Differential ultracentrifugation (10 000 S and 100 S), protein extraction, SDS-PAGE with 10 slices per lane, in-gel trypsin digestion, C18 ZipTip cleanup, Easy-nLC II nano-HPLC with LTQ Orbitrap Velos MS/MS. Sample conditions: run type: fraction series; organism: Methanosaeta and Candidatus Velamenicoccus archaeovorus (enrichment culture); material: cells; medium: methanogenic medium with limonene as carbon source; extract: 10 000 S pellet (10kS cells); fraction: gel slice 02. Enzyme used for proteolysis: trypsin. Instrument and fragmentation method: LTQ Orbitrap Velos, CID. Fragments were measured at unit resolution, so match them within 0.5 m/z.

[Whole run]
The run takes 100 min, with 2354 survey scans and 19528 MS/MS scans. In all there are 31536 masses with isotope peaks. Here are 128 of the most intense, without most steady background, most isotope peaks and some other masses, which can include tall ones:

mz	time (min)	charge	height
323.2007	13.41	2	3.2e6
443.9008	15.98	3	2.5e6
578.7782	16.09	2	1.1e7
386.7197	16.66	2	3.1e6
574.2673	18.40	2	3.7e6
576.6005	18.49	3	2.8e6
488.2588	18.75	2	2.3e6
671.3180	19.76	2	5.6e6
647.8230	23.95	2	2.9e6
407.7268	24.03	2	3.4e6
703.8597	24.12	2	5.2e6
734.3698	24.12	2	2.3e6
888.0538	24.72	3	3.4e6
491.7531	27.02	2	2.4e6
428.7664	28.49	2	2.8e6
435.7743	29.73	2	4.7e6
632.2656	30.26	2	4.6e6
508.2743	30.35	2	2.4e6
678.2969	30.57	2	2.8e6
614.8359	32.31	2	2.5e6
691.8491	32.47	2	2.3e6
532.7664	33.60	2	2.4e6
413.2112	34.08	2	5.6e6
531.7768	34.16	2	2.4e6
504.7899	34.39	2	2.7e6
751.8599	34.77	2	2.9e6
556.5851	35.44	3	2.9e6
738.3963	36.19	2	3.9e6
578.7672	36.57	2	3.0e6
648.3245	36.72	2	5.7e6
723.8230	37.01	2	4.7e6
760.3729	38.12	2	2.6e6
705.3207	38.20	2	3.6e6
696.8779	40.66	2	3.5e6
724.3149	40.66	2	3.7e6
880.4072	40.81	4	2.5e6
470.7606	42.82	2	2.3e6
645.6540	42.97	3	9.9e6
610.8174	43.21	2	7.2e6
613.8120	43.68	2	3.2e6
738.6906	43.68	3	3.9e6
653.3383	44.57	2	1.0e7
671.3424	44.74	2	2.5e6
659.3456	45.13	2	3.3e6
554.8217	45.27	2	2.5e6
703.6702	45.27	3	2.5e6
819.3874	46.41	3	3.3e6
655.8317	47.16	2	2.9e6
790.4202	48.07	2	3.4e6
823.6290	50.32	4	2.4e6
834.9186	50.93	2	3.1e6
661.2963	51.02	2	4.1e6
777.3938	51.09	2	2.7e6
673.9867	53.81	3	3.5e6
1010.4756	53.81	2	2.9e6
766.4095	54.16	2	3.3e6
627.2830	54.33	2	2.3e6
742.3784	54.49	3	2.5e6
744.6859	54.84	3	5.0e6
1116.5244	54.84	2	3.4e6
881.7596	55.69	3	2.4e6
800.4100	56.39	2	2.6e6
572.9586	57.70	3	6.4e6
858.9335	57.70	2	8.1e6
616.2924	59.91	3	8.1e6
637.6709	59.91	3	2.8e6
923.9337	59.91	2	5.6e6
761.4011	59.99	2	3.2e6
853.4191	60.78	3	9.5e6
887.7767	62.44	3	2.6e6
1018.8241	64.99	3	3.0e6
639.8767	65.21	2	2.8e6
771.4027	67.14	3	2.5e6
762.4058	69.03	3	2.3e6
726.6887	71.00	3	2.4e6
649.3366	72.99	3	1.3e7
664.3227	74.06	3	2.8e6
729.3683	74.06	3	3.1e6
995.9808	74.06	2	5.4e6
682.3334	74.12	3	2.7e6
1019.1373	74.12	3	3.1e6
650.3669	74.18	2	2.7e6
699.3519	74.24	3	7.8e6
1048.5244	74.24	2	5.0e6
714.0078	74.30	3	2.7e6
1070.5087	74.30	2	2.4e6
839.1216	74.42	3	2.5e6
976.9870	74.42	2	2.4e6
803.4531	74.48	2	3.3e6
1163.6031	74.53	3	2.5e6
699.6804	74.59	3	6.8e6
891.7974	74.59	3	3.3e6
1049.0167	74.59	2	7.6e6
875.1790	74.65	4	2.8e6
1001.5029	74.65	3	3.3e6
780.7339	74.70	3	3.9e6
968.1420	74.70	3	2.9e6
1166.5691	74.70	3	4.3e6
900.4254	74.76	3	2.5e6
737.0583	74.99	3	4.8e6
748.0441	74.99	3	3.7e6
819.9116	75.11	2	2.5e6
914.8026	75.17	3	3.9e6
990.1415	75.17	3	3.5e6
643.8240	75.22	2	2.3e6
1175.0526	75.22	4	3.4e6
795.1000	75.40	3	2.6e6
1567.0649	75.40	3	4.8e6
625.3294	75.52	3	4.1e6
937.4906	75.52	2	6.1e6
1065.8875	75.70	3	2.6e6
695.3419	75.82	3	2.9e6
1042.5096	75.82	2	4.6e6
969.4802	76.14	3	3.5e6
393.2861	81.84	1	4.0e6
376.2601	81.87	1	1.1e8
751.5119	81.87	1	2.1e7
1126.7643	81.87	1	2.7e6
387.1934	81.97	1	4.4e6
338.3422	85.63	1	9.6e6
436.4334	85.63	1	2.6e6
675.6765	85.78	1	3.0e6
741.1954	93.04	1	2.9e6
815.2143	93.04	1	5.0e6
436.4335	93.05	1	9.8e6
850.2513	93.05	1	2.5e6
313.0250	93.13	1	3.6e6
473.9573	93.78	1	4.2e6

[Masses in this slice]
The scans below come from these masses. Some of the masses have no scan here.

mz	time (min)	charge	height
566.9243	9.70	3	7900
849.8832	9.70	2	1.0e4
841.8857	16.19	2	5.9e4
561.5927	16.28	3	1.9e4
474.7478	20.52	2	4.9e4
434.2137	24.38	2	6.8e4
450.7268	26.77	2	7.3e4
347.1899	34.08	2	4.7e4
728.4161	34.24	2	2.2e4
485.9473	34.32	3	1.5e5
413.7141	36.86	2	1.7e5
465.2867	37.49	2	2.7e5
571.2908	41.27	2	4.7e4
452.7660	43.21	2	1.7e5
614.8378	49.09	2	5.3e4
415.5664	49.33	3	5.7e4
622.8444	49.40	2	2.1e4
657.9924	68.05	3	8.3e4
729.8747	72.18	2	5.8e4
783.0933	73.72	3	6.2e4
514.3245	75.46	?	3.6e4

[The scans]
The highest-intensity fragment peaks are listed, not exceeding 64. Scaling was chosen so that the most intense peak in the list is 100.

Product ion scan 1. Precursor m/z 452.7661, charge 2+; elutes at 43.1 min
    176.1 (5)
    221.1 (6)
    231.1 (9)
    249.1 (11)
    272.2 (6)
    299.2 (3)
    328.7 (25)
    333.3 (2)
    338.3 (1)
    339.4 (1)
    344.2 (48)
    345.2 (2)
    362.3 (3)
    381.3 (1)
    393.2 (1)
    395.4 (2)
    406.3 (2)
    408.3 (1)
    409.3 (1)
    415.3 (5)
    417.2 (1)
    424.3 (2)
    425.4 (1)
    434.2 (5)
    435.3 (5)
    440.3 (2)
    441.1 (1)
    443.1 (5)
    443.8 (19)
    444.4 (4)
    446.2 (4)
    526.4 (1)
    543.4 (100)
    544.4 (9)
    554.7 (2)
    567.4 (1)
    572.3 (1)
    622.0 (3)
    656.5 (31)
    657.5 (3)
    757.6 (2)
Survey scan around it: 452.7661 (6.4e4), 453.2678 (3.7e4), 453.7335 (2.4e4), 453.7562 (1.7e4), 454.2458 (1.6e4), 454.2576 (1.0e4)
Identified fragments: 543.4 (y(5)), 344.2 (b(3)-H2O), 656.5 (y(6)), 328.7 (y(6) 2+), 443.8 (p-H2O 2+), 249.1 (b(2)), 231.1 (b(2)-H2O), 544.4 (y(5) M+1), 272.2 (y(5) 2+), 221.1 (a(2)), 446.2 (y(4)), 362.3 (b(3)), 657.5 (y(6) M+1), 333.3 (y(3))
Peptide candidates:
1. FTLPITRG, 0.99

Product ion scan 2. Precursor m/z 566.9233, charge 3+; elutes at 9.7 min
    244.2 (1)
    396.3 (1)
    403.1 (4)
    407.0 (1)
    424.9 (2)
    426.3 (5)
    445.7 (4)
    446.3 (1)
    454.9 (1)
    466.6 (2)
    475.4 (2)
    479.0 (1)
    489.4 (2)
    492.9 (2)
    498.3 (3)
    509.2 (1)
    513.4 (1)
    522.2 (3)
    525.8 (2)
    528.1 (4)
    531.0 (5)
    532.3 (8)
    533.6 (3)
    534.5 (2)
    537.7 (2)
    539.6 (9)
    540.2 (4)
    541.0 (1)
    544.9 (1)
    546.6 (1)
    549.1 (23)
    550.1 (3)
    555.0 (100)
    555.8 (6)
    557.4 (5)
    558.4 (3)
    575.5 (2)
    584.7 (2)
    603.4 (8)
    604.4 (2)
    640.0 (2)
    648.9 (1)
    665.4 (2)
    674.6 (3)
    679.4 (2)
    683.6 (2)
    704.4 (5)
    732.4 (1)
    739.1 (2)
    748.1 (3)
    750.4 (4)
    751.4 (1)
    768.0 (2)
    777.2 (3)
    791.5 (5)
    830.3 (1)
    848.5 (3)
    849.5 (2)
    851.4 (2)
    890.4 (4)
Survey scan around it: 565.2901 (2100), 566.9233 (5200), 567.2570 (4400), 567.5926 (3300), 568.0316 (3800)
Identified fragments: 549.1 (b(12) 2+), 539.6 (b(12)-H2O 2+), 532.3 (y(4)), 603.4 (y(5)), 791.5 (y(7)), 426.3 (b(9) 2+), 750.4 (b(8)), 890.4 (b(10)-H2O), 498.3 (b(11) 2+), 848.5 (y(8)), 475.4 (y(9) 2+), 604.4 (y(5) M+1), 849.5 (y(8) M+1), 751.4 (b(8) M+1)
Peptide candidates:
1. VSM[Oxidation]GSSNATGSTAEQQK, 0.99

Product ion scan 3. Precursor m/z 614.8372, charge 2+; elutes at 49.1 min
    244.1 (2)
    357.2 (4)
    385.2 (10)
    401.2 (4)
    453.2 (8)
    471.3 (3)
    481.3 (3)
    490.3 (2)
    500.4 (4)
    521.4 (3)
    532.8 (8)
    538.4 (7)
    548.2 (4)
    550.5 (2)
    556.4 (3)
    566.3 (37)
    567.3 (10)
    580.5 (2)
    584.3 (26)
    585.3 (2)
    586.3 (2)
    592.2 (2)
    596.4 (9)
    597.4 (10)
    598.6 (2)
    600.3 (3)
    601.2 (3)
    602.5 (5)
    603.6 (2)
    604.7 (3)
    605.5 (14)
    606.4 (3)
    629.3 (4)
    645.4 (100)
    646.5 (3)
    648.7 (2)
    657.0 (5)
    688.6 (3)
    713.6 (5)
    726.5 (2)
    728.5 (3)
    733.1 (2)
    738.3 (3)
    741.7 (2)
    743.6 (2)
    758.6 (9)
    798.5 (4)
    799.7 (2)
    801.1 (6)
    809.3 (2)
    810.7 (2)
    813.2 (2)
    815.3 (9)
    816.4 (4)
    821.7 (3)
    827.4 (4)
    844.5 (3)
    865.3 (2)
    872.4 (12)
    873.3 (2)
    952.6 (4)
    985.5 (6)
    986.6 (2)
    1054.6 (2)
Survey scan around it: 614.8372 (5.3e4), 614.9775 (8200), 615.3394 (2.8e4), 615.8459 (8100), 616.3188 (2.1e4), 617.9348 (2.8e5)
Identified fragments: 645.4 (y(5)), 566.3 (b(5)-H2O), 584.3 (b(5)), 605.5 (p-H2O 2+), 872.4 (y(7)), 385.2 (y(3)), 758.6 (y(6)), 453.2 (b(4)-H2O), 985.5 (y(8)), 548.2 (y(4)), 827.4 (b(7)-NH3), 357.2 (b(3)), 646.5 (y(5) M+1), 471.3 (b(4)), 844.5 (b(7)), 1054.6 (b(9)), 873.3 (y(7) M+1), 986.6 (y(8) M+1), 585.3 (b(5) M+1), 244.1 (b(2))
Peptide candidates:
1. ENINIPYPIR, 0.99

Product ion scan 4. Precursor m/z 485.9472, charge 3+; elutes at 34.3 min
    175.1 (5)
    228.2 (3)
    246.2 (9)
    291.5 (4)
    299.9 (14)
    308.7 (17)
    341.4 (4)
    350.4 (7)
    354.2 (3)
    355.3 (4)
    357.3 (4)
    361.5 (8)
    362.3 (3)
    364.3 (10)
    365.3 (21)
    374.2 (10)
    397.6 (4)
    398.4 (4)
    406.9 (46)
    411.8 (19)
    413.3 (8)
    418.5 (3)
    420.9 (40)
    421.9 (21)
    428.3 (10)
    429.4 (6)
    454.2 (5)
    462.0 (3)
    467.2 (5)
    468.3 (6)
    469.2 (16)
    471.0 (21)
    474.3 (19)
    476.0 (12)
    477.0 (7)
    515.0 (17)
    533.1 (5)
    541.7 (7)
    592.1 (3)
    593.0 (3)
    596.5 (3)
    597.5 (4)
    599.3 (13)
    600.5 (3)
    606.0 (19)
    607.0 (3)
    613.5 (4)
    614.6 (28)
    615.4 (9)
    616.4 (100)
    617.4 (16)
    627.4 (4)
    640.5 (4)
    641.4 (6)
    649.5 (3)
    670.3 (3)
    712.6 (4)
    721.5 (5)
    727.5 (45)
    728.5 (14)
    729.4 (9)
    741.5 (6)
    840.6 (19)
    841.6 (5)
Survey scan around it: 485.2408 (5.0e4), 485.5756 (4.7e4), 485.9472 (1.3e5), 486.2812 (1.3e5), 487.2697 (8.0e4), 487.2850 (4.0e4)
Identified fragments: 616.4 (y(5)), 727.5 (b(7)), 420.9 (b(8) 2+), 365.3 (y(6) 2+), 840.6 (b(8)), 411.8 (b(8)-H2O 2+), 606.0 (b(11) 2+ or y(11)-H2O 2+), 515.0 (y(9) 2+), 308.7 (y(5) 2+), 617.4 (y(5) M+1), 728.5 (b(7) M+1), 599.3 (y(5)-NH3), 476.0 (b(9)-H2O 2+), 374.2 (y(3)), 428.3 (b(4)), 364.3 (b(7) 2+), 246.2 (y(2)), 468.3 (b(5)-NH3), 641.4 (b(12) 2+), 841.6 (b(8) M+1), 175.1 (y(1)), 600.5 (y(5)-NH3 M+1)
Peptide candidates:
1. VKTVGELIQNQAR, 0.99

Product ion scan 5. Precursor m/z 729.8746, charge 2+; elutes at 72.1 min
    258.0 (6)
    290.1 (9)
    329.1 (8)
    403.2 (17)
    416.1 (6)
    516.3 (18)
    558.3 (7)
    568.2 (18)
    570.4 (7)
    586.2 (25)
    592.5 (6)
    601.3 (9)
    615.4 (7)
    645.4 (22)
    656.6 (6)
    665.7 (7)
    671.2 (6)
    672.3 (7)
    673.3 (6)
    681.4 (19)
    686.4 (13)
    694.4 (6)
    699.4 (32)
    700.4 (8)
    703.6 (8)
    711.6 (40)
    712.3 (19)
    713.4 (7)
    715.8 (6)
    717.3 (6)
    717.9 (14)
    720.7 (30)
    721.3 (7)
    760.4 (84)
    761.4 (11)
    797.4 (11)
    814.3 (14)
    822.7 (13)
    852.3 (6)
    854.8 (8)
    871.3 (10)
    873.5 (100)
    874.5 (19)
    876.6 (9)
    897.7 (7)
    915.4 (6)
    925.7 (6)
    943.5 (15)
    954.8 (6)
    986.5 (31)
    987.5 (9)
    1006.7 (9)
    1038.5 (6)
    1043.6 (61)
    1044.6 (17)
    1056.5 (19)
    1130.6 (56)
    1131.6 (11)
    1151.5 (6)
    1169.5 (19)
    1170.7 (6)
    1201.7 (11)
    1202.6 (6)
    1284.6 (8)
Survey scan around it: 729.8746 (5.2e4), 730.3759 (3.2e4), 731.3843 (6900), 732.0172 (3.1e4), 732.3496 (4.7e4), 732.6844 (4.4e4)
Identified fragments: 873.5 (y(7)), 760.4 (y(6)), 1043.6 (y(9)), 1130.6 (y(10)), 699.4 (b(8)), 986.5 (y(8)), 720.7 (p-H2O 2+), 586.2 (b(7)), 645.4 (y(5)), 1169.5 (b(12)), 1056.5 (b(11)), 681.4 (b(8)-H2O), 874.5 (y(7) M+1), 568.2 (b(7)-H2O), 516.3 (y(4)), 403.2 (y(3)), 1044.6 (y(9) M+1), 943.5 (b(10)), 814.3 (b(9)), 1131.6 (y(10) M+1), 1201.7 (y(11)), 761.4 (y(6) M+1), 987.5 (y(8) M+1), 290.1 (y(2)), 601.3 (y(11) 2+), 329.1 (b(4)), 700.4 (b(8) M+1), 1284.6 (b(13)), 558.3 (a(7)), 1170.7 (b(12) M+1), 1038.5 (b(11)-H2O), 694.4 (y(13) 2+), 915.4 (a(10)), 1202.6 (y(11) M+1), 416.1 (b(5)), 1151.5 (b(12)-H2O)
Peptide candidates:
1. AGEASGLLDEILDR, 0.99

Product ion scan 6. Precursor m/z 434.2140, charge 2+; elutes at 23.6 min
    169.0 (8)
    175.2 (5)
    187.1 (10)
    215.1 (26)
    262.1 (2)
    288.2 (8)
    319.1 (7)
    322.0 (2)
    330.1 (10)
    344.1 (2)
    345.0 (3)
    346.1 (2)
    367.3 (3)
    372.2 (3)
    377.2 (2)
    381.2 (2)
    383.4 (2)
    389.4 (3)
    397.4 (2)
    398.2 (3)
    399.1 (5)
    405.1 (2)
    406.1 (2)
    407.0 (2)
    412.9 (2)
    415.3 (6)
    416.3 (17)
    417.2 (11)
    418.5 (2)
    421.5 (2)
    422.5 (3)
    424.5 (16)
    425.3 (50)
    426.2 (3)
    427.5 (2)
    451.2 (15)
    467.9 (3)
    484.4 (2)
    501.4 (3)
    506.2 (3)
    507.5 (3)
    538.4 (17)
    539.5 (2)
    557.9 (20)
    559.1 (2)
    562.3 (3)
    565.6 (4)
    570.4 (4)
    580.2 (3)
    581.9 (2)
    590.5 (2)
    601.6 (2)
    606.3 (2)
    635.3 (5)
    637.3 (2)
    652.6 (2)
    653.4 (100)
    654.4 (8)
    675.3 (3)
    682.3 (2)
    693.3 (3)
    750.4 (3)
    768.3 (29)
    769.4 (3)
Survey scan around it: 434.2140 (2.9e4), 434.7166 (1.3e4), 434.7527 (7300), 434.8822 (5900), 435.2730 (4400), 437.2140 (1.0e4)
Identified fragments: 653.4 (y(5)), 425.3 (p-H2O 2+), 768.3 (y(6)), 215.1 (b(2)), 538.4 (y(4)), 451.2 (y(3)), 417.2 (b(4)), 330.1 (b(3)), 187.1 (a(2)), 288.2 (y(2)), 654.4 (y(5) M+1), 175.2 (y(1)), 635.3 (y(5)-H2O), 399.1 (b(4)-H2O), 769.4 (y(6) M+1), 693.3 (b(6)), 750.4 (y(6)-H2O), 675.3 (b(6)-H2O), 580.2 (b(5)), 539.5 (y(4) M+1)
Peptide candidates:
1. VDDSYIR, 0.99

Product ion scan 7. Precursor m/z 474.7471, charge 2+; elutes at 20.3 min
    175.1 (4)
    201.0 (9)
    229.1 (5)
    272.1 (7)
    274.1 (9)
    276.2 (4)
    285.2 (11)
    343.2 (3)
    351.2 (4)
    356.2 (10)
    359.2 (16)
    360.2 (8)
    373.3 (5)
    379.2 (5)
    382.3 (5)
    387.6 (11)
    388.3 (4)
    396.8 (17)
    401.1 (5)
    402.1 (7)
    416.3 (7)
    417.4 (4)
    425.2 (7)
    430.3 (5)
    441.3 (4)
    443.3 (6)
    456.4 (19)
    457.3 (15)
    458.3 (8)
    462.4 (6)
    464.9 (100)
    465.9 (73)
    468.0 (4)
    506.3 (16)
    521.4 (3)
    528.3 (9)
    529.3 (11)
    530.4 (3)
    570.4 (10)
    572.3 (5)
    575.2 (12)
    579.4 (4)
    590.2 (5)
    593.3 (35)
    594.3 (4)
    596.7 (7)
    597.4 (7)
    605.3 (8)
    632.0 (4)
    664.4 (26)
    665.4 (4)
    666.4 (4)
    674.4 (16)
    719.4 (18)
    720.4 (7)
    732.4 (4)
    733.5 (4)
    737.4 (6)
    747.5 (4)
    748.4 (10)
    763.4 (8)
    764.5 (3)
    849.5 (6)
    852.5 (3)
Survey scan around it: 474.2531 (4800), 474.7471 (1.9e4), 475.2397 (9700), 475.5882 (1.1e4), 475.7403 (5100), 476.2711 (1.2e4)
Identified fragments: 593.3 (y(5)), 664.4 (y(6)), 396.8 (y(7) 2+), 506.3 (y(4)), 359.2 (y(3)), 575.2 (y(5)-H2O), 285.2 (b(3)), 356.2 (b(4)), 272.1 (y(2)), 849.5 (y(8)), 443.3 (b(5)), 590.2 (b(6)), 572.3 (b(6)-H2O), 175.1 (y(1)), 665.4 (y(6) M+1), 594.3 (y(5) M+1)
Peptide candidates:
1. VGQASFSPR, 0.99

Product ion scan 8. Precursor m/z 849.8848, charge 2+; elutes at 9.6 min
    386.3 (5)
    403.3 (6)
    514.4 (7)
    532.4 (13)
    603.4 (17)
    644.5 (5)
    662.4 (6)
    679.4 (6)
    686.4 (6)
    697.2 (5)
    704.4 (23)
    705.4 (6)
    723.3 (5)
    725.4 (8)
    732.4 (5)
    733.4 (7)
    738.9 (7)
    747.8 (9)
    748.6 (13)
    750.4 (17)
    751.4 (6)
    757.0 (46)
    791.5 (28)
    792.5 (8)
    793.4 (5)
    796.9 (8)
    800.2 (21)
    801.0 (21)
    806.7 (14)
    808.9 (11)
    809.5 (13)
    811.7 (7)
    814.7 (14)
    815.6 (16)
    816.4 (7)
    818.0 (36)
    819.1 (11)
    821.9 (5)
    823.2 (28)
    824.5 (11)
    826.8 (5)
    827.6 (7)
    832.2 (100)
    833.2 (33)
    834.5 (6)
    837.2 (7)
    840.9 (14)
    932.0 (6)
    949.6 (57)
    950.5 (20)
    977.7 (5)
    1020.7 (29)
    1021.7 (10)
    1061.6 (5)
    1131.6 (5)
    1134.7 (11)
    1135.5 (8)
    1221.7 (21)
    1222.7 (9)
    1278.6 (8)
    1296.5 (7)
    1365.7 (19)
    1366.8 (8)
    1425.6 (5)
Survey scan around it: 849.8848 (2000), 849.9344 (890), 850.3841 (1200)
The same neutral mass as scan 2, in a different charge state and at about the same time. The peaks in common include that scan's b(8), y(4), y(5) and y(7).
Identified fragments: 949.6 (y(9)), 757.0 (y(15) 2+), 1020.7 (y(10)), 791.5 (y(7)), 704.4 (y(6)), 1221.7 (y(12)), 950.5 (y(9) M+1), 1365.7 (y(14)), 750.4 (b(8)), 603.4 (y(5)), 840.9 (p-H2O 2+), 532.4 (y(4)), 1134.7 (y(11)), 1021.7 (y(10) M+1), 1222.7 (y(12) M+1), 792.5 (y(7) M+1), 1278.6 (b(14)-H2O), 1135.5 (y(11) M+1), 1366.8 (y(14) M+1), 1296.5 (b(14)), 514.4 (y(4)-H2O), 733.4 (b(8)-NH3), 662.4 (b(7)-NH3), 705.4 (y(6) M+1), 686.4 (y(6)-H2O), 403.3 (y(3)), 834.5 (b(9)-NH3), 679.4 (b(7)), 751.4 (b(8) M+1), 386.3 (y(3)-NH3), 732.4 (b(8)-H2O)
Peptide candidates:
1. VSM[Oxidation]GSSNATGSTAEQQK, 0.99

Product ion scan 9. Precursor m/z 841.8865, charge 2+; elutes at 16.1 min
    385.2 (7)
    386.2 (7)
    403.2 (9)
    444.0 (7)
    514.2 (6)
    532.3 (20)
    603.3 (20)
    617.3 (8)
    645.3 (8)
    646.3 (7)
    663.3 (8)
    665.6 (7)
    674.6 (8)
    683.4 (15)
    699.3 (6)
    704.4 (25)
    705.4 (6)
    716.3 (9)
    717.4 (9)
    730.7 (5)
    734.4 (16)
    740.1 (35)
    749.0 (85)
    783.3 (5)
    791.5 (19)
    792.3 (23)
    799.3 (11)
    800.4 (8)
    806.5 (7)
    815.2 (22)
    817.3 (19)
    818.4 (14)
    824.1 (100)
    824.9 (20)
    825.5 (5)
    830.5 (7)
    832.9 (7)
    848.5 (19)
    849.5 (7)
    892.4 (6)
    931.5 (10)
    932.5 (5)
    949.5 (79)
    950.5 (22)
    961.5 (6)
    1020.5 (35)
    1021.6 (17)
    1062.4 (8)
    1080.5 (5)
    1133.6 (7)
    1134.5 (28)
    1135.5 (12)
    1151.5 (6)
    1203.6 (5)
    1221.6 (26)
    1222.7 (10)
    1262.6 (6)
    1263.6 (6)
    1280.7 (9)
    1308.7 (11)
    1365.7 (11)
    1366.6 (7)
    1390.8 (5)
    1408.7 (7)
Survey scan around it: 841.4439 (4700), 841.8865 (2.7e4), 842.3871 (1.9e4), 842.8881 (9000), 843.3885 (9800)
Relative to scan 2, this peptide measures about 15.99 Da lighter. Shared peaks include scan 2's y(4), y(5), y(7) and y(8). Moved by the same mass: that scan's b(8) to 734.4.
Identified fragments: 749.0 (y(15) 2+), 949.5 (y(9)), 740.1 (y(15)-H2O 2+), 1020.5 (y(10)), 1134.5 (y(11)), 1221.6 (y(12)), 704.4 (y(6)), 792.3 (y(16) 2+), 950.5 (y(9) M+1), 603.3 (y(5)), 532.3 (y(4)), 817.3 (b(9)-H2O), 791.5 (y(7)), 848.5 (y(8)), 1021.6 (y(10) M+1), 734.4 (b(8)), 683.4 (y(14) 2+), 1135.5 (y(11) M+1), 1365.7 (y(14)), 1308.7 (y(13)), 1222.7 (y(12) M+1), 931.5 (y(9)-H2O), 716.3 (b(8)-H2O), 403.2 (y(3)), 1280.7 (b(14)), 674.6 (y(14)-H2O 2+), 645.3 (b(7)-H2O), 1062.4 (b(12)-H2O), 663.3 (b(7)), 849.5 (y(8) M+1), 1366.6 (y(14) M+1), 830.5 (y(8)-H2O), 386.2 (y(3)-NH3), 1133.6 (b(13)-H2O), 1408.7 (b(15)), 385.2 (y(3)-H2O), 832.9 (p-H2O 2+), 892.4 (b(10)), 705.4 (y(6) M+1), 514.2 (y(4)-H2O), 1262.6 (b(14)-H2O), 961.5 (b(11)-H2O), 1151.5 (b(13)), 1203.6 (y(12)-H2O), 1080.5 (b(12)), 783.3 (y(16)-H2O 2+)
Peptide candidates:
1. VSMGSSNATGSTAEQQK, 0.99

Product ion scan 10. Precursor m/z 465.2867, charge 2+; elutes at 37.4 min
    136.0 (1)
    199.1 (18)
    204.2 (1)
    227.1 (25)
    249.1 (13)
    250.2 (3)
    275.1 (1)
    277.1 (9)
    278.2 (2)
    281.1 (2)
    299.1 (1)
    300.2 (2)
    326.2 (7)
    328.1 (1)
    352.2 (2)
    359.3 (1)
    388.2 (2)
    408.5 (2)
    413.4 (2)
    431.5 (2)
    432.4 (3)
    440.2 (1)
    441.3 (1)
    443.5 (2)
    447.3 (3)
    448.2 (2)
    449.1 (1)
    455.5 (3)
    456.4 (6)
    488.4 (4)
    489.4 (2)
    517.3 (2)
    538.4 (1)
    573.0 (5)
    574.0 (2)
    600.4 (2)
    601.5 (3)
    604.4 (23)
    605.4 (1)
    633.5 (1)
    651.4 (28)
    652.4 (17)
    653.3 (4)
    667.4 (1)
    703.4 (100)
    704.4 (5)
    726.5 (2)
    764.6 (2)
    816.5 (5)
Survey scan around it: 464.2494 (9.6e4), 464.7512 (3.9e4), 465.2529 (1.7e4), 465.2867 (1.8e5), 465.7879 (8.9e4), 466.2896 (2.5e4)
Identified fragments: 703.4 (y(7)), 227.1 (b(2)), 604.4 (y(6)), 199.1 (a(2)), 326.2 (b(3)), 456.4 (p-H2O 2+), 704.4 (y(7) M+1), 816.5 (y(8)), 517.3 (y(5)), 726.5 (b(7)), 605.4 (y(6) M+1)
Peptide candidates:
1. ILVSELAGK, 0.99

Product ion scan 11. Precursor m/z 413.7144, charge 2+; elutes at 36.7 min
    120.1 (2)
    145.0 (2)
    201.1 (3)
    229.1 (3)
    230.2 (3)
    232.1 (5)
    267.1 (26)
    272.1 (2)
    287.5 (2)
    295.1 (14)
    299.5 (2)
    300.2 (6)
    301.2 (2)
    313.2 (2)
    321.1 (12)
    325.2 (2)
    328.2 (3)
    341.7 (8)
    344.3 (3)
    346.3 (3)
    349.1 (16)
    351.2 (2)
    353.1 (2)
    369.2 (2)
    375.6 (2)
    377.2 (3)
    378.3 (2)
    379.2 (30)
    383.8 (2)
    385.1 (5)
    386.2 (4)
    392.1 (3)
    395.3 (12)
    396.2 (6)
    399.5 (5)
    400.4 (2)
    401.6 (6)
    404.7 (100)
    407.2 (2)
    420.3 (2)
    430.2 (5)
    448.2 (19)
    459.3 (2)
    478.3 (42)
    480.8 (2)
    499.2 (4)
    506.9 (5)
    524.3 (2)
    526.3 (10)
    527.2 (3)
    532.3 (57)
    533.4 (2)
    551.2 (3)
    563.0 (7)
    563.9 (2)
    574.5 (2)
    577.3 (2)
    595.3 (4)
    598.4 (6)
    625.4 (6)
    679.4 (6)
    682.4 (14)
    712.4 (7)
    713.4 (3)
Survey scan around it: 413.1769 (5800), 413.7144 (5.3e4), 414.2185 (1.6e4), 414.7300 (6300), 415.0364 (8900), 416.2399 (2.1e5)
Identified fragments: 404.7 (p-H2O 2+), 478.3 (y(4)), 379.2 (y(3)), 448.2 (b(5)), 349.1 (b(4)), 682.4 (y(6)), 321.1 (a(4)), 625.4 (y(5)), 430.2 (b(5)-H2O), 232.1 (y(2)), 595.3 (b(6)), 120.1 (imm. F)
Peptide candidates:
1. GSGFVFGR, 0.99

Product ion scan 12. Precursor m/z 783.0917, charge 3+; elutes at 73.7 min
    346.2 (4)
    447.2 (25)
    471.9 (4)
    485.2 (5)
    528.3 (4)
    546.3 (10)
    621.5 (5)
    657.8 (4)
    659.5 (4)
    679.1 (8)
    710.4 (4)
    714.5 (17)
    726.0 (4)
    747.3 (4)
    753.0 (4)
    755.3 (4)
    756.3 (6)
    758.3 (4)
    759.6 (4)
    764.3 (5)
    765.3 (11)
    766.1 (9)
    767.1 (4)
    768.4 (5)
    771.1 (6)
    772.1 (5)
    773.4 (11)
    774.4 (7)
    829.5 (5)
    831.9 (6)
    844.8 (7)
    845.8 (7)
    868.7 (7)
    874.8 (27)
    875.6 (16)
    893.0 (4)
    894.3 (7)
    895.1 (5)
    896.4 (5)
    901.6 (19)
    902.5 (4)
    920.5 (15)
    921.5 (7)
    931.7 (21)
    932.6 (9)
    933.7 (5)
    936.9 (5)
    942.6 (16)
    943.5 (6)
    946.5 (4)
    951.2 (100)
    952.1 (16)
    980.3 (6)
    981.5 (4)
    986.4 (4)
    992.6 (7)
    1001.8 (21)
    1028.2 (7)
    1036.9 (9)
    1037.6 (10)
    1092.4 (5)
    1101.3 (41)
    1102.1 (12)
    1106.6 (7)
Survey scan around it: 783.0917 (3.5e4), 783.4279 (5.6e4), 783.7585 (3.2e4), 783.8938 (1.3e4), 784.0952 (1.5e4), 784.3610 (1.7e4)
Identified fragments: 951.2 (b(17) 2+), 1101.3 (b(20) 2+), 447.2 (y(4)), 1001.8 (b(18) 2+), 901.6 (b(16) 2+), 714.5 (b(13) 2+), 942.6 (b(8)), 920.5 (y(8)), 773.4 (y(7)), 546.3 (y(5)), 1036.9 (b(19) 2+), 774.4 (y(7) M+1), 921.5 (y(8) M+1), 1106.6 (y(10)), 943.5 (b(8) M+1), 829.5 (b(7)), 621.5 (b(11) 2+), 659.5 (y(6)), 346.2 (y(3))
Peptide candidates:
1. VRPEYALILDADAFNIVTAQK, 0.99

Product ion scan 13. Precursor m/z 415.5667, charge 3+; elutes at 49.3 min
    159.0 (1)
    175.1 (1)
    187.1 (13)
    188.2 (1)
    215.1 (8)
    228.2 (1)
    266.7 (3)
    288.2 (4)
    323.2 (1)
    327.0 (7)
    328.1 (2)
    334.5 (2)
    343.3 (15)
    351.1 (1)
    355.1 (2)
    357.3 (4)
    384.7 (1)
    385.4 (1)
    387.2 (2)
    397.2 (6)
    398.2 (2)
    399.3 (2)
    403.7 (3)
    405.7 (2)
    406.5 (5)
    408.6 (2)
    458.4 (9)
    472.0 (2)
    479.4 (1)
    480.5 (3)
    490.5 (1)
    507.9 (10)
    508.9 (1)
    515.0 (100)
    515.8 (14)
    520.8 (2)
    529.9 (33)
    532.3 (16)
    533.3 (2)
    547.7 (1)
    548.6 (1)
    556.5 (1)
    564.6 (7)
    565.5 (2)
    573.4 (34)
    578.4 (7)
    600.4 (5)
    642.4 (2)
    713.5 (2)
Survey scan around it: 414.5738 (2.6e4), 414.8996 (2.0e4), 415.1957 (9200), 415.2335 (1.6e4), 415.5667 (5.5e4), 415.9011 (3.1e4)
Identified fragments: 573.4 (y(10) 2+), 529.9 (y(9) 2+), 532.3 (y(4)), 187.1 (b(2)), 600.4 (b(6)), 288.2 (y(2)), 357.3 (b(7) 2+), 480.5 (y(8) 2+), 266.7 (y(4) 2+), 713.5 (b(7)), 520.8 (y(9)-H2O 2+), 533.3 (y(4) M+1)
Peptide candidates:
1. VSVKDALDEIR, 0.99

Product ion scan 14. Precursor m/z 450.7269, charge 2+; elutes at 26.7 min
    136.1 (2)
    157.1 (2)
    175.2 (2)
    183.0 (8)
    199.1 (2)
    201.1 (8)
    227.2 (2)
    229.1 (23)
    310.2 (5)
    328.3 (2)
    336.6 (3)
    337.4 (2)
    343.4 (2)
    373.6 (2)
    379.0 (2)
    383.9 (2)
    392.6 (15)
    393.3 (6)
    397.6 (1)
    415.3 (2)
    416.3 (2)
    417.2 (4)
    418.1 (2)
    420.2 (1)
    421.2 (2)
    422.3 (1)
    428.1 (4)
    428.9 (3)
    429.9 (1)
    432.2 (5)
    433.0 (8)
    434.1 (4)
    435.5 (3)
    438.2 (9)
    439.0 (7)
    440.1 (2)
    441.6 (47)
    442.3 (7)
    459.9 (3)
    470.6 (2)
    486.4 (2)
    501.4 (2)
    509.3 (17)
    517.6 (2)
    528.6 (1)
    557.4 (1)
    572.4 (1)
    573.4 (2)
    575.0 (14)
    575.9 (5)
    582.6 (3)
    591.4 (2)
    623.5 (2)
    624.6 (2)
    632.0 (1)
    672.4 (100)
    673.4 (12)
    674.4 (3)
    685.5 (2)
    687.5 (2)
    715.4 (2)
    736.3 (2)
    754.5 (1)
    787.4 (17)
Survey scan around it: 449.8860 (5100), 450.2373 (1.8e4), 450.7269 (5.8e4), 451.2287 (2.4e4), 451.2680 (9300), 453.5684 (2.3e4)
Identified fragments: 672.4 (y(5)), 441.6 (p-H2O 2+), 229.1 (b(2)), 787.4 (y(6)), 509.3 (y(4)), 673.4 (y(5) M+1), 438.2 (y(3)), 201.1 (a(2)), 310.2 (y(2)), 591.4 (b(5))
Peptide candidates:
1. LDYAQYK, 0.99

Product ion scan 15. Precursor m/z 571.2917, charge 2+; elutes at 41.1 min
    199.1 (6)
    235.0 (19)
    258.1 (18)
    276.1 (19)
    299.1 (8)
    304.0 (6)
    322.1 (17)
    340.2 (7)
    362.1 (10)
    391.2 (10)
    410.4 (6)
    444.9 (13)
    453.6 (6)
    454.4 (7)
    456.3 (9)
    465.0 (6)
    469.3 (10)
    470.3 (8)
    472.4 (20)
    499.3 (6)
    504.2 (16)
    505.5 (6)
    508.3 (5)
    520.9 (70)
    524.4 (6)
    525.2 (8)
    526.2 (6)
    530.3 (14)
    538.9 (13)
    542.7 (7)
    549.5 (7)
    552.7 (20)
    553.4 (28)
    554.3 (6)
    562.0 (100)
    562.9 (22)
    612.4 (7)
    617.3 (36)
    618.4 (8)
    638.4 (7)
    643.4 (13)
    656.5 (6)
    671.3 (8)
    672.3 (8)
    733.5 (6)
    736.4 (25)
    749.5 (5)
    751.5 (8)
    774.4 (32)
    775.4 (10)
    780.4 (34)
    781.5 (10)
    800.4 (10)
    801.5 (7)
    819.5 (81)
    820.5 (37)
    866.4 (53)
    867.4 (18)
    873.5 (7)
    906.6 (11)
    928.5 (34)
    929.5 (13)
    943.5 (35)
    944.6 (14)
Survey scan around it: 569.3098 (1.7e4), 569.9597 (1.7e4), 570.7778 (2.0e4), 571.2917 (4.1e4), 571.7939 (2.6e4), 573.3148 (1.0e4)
Identified fragments: 562.0 (p-H2O 2+), 520.9 (y(8) 2+), 866.4 (b(7)), 617.3 (y(5)), 943.5 (y(7)), 780.4 (y(6)), 472.4 (y(7) 2+), 276.1 (y(2)), 867.4 (b(7) M+1), 258.1 (y(2)-H2O), 504.2 (y(4)), 944.6 (y(7) M+1), 391.2 (y(3)), 362.1 (b(3)), 781.5 (y(6) M+1), 618.4 (y(5) M+1), 525.2 (b(4)), 751.5 (b(6)), 638.4 (b(5)), 733.5 (b(6)-H2O), 199.1 (b(2))
Peptide candidates:
1. TPYYLIDEK, 0.99

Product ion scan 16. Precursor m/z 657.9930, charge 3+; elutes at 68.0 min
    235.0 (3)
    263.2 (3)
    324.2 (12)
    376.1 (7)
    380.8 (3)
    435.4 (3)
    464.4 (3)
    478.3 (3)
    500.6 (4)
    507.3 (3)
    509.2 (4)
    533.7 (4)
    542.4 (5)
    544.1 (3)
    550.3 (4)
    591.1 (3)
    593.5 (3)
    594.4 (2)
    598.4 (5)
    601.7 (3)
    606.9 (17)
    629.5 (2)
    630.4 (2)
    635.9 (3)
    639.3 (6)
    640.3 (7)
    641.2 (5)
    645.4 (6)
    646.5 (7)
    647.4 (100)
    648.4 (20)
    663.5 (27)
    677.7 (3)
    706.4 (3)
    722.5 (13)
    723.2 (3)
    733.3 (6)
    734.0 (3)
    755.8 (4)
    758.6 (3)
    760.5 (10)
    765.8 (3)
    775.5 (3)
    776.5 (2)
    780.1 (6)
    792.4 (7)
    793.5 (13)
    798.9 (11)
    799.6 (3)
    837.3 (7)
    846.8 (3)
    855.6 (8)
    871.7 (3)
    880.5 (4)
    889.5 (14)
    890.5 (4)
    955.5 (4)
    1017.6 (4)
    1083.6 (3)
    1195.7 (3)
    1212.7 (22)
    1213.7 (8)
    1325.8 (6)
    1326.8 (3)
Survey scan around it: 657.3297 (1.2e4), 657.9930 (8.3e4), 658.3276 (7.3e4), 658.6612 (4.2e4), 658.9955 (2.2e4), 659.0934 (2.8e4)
Identified fragments: 647.4 (y(5)), 663.5 (b(11) 2+), 1212.7 (b(10)), 648.4 (y(5) M+1), 606.9 (b(10) 2+), 889.5 (y(7)), 324.2 (y(5) 2+), 798.9 (y(13) 2+), 760.5 (y(6)), 855.6 (y(14) 2+), 1213.7 (b(10) M+1), 792.4 (b(7)), 1325.8 (b(11)), 542.4 (b(9) 2+), 1017.6 (y(8)), 550.3 (y(4)), 955.5 (b(8)), 509.2 (y(8) 2+), 263.2 (b(2)), 478.3 (b(8) 2+), 435.4 (y(3)), 1326.8 (b(11) M+1), 507.3 (b(4)), 380.8 (y(6) 2+), 591.1 (y(9) 2+), 1083.6 (b(9)), 630.4 (y(5)-NH3)
Peptide candidates:
1. YVIMGNNYQELPDFIR, 0.99

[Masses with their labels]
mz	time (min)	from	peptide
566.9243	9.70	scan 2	VSM[Oxidation]GSSNATGSTAEQQK
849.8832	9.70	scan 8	VSM[Oxidation]GSSNATGSTAEQQK
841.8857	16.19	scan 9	VSMGSSNATGSTAEQQK
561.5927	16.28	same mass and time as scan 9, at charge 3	VSMGSSNATGSTAEQQK
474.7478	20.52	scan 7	VGQASFSPR
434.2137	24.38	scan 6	VDDSYIR
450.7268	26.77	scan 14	LDYAQYK
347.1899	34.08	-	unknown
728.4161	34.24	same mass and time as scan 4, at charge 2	VKTVGELIQNQAR
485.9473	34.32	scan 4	VKTVGELIQNQAR
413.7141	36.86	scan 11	GSGFVFGR
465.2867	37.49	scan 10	ILVSELAGK
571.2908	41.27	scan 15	TPYYLIDEK
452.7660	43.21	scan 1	FTLPITRG
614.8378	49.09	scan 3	ENINIPYPIR
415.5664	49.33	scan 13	VSVKDALDEIR
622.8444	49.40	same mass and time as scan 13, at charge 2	VSVKDALDEIR
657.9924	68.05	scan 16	YVIMGNNYQELPDFIR
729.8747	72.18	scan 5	AGEASGLLDEILDR
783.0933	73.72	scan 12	VRPEYALILDADAFNIVTAQK
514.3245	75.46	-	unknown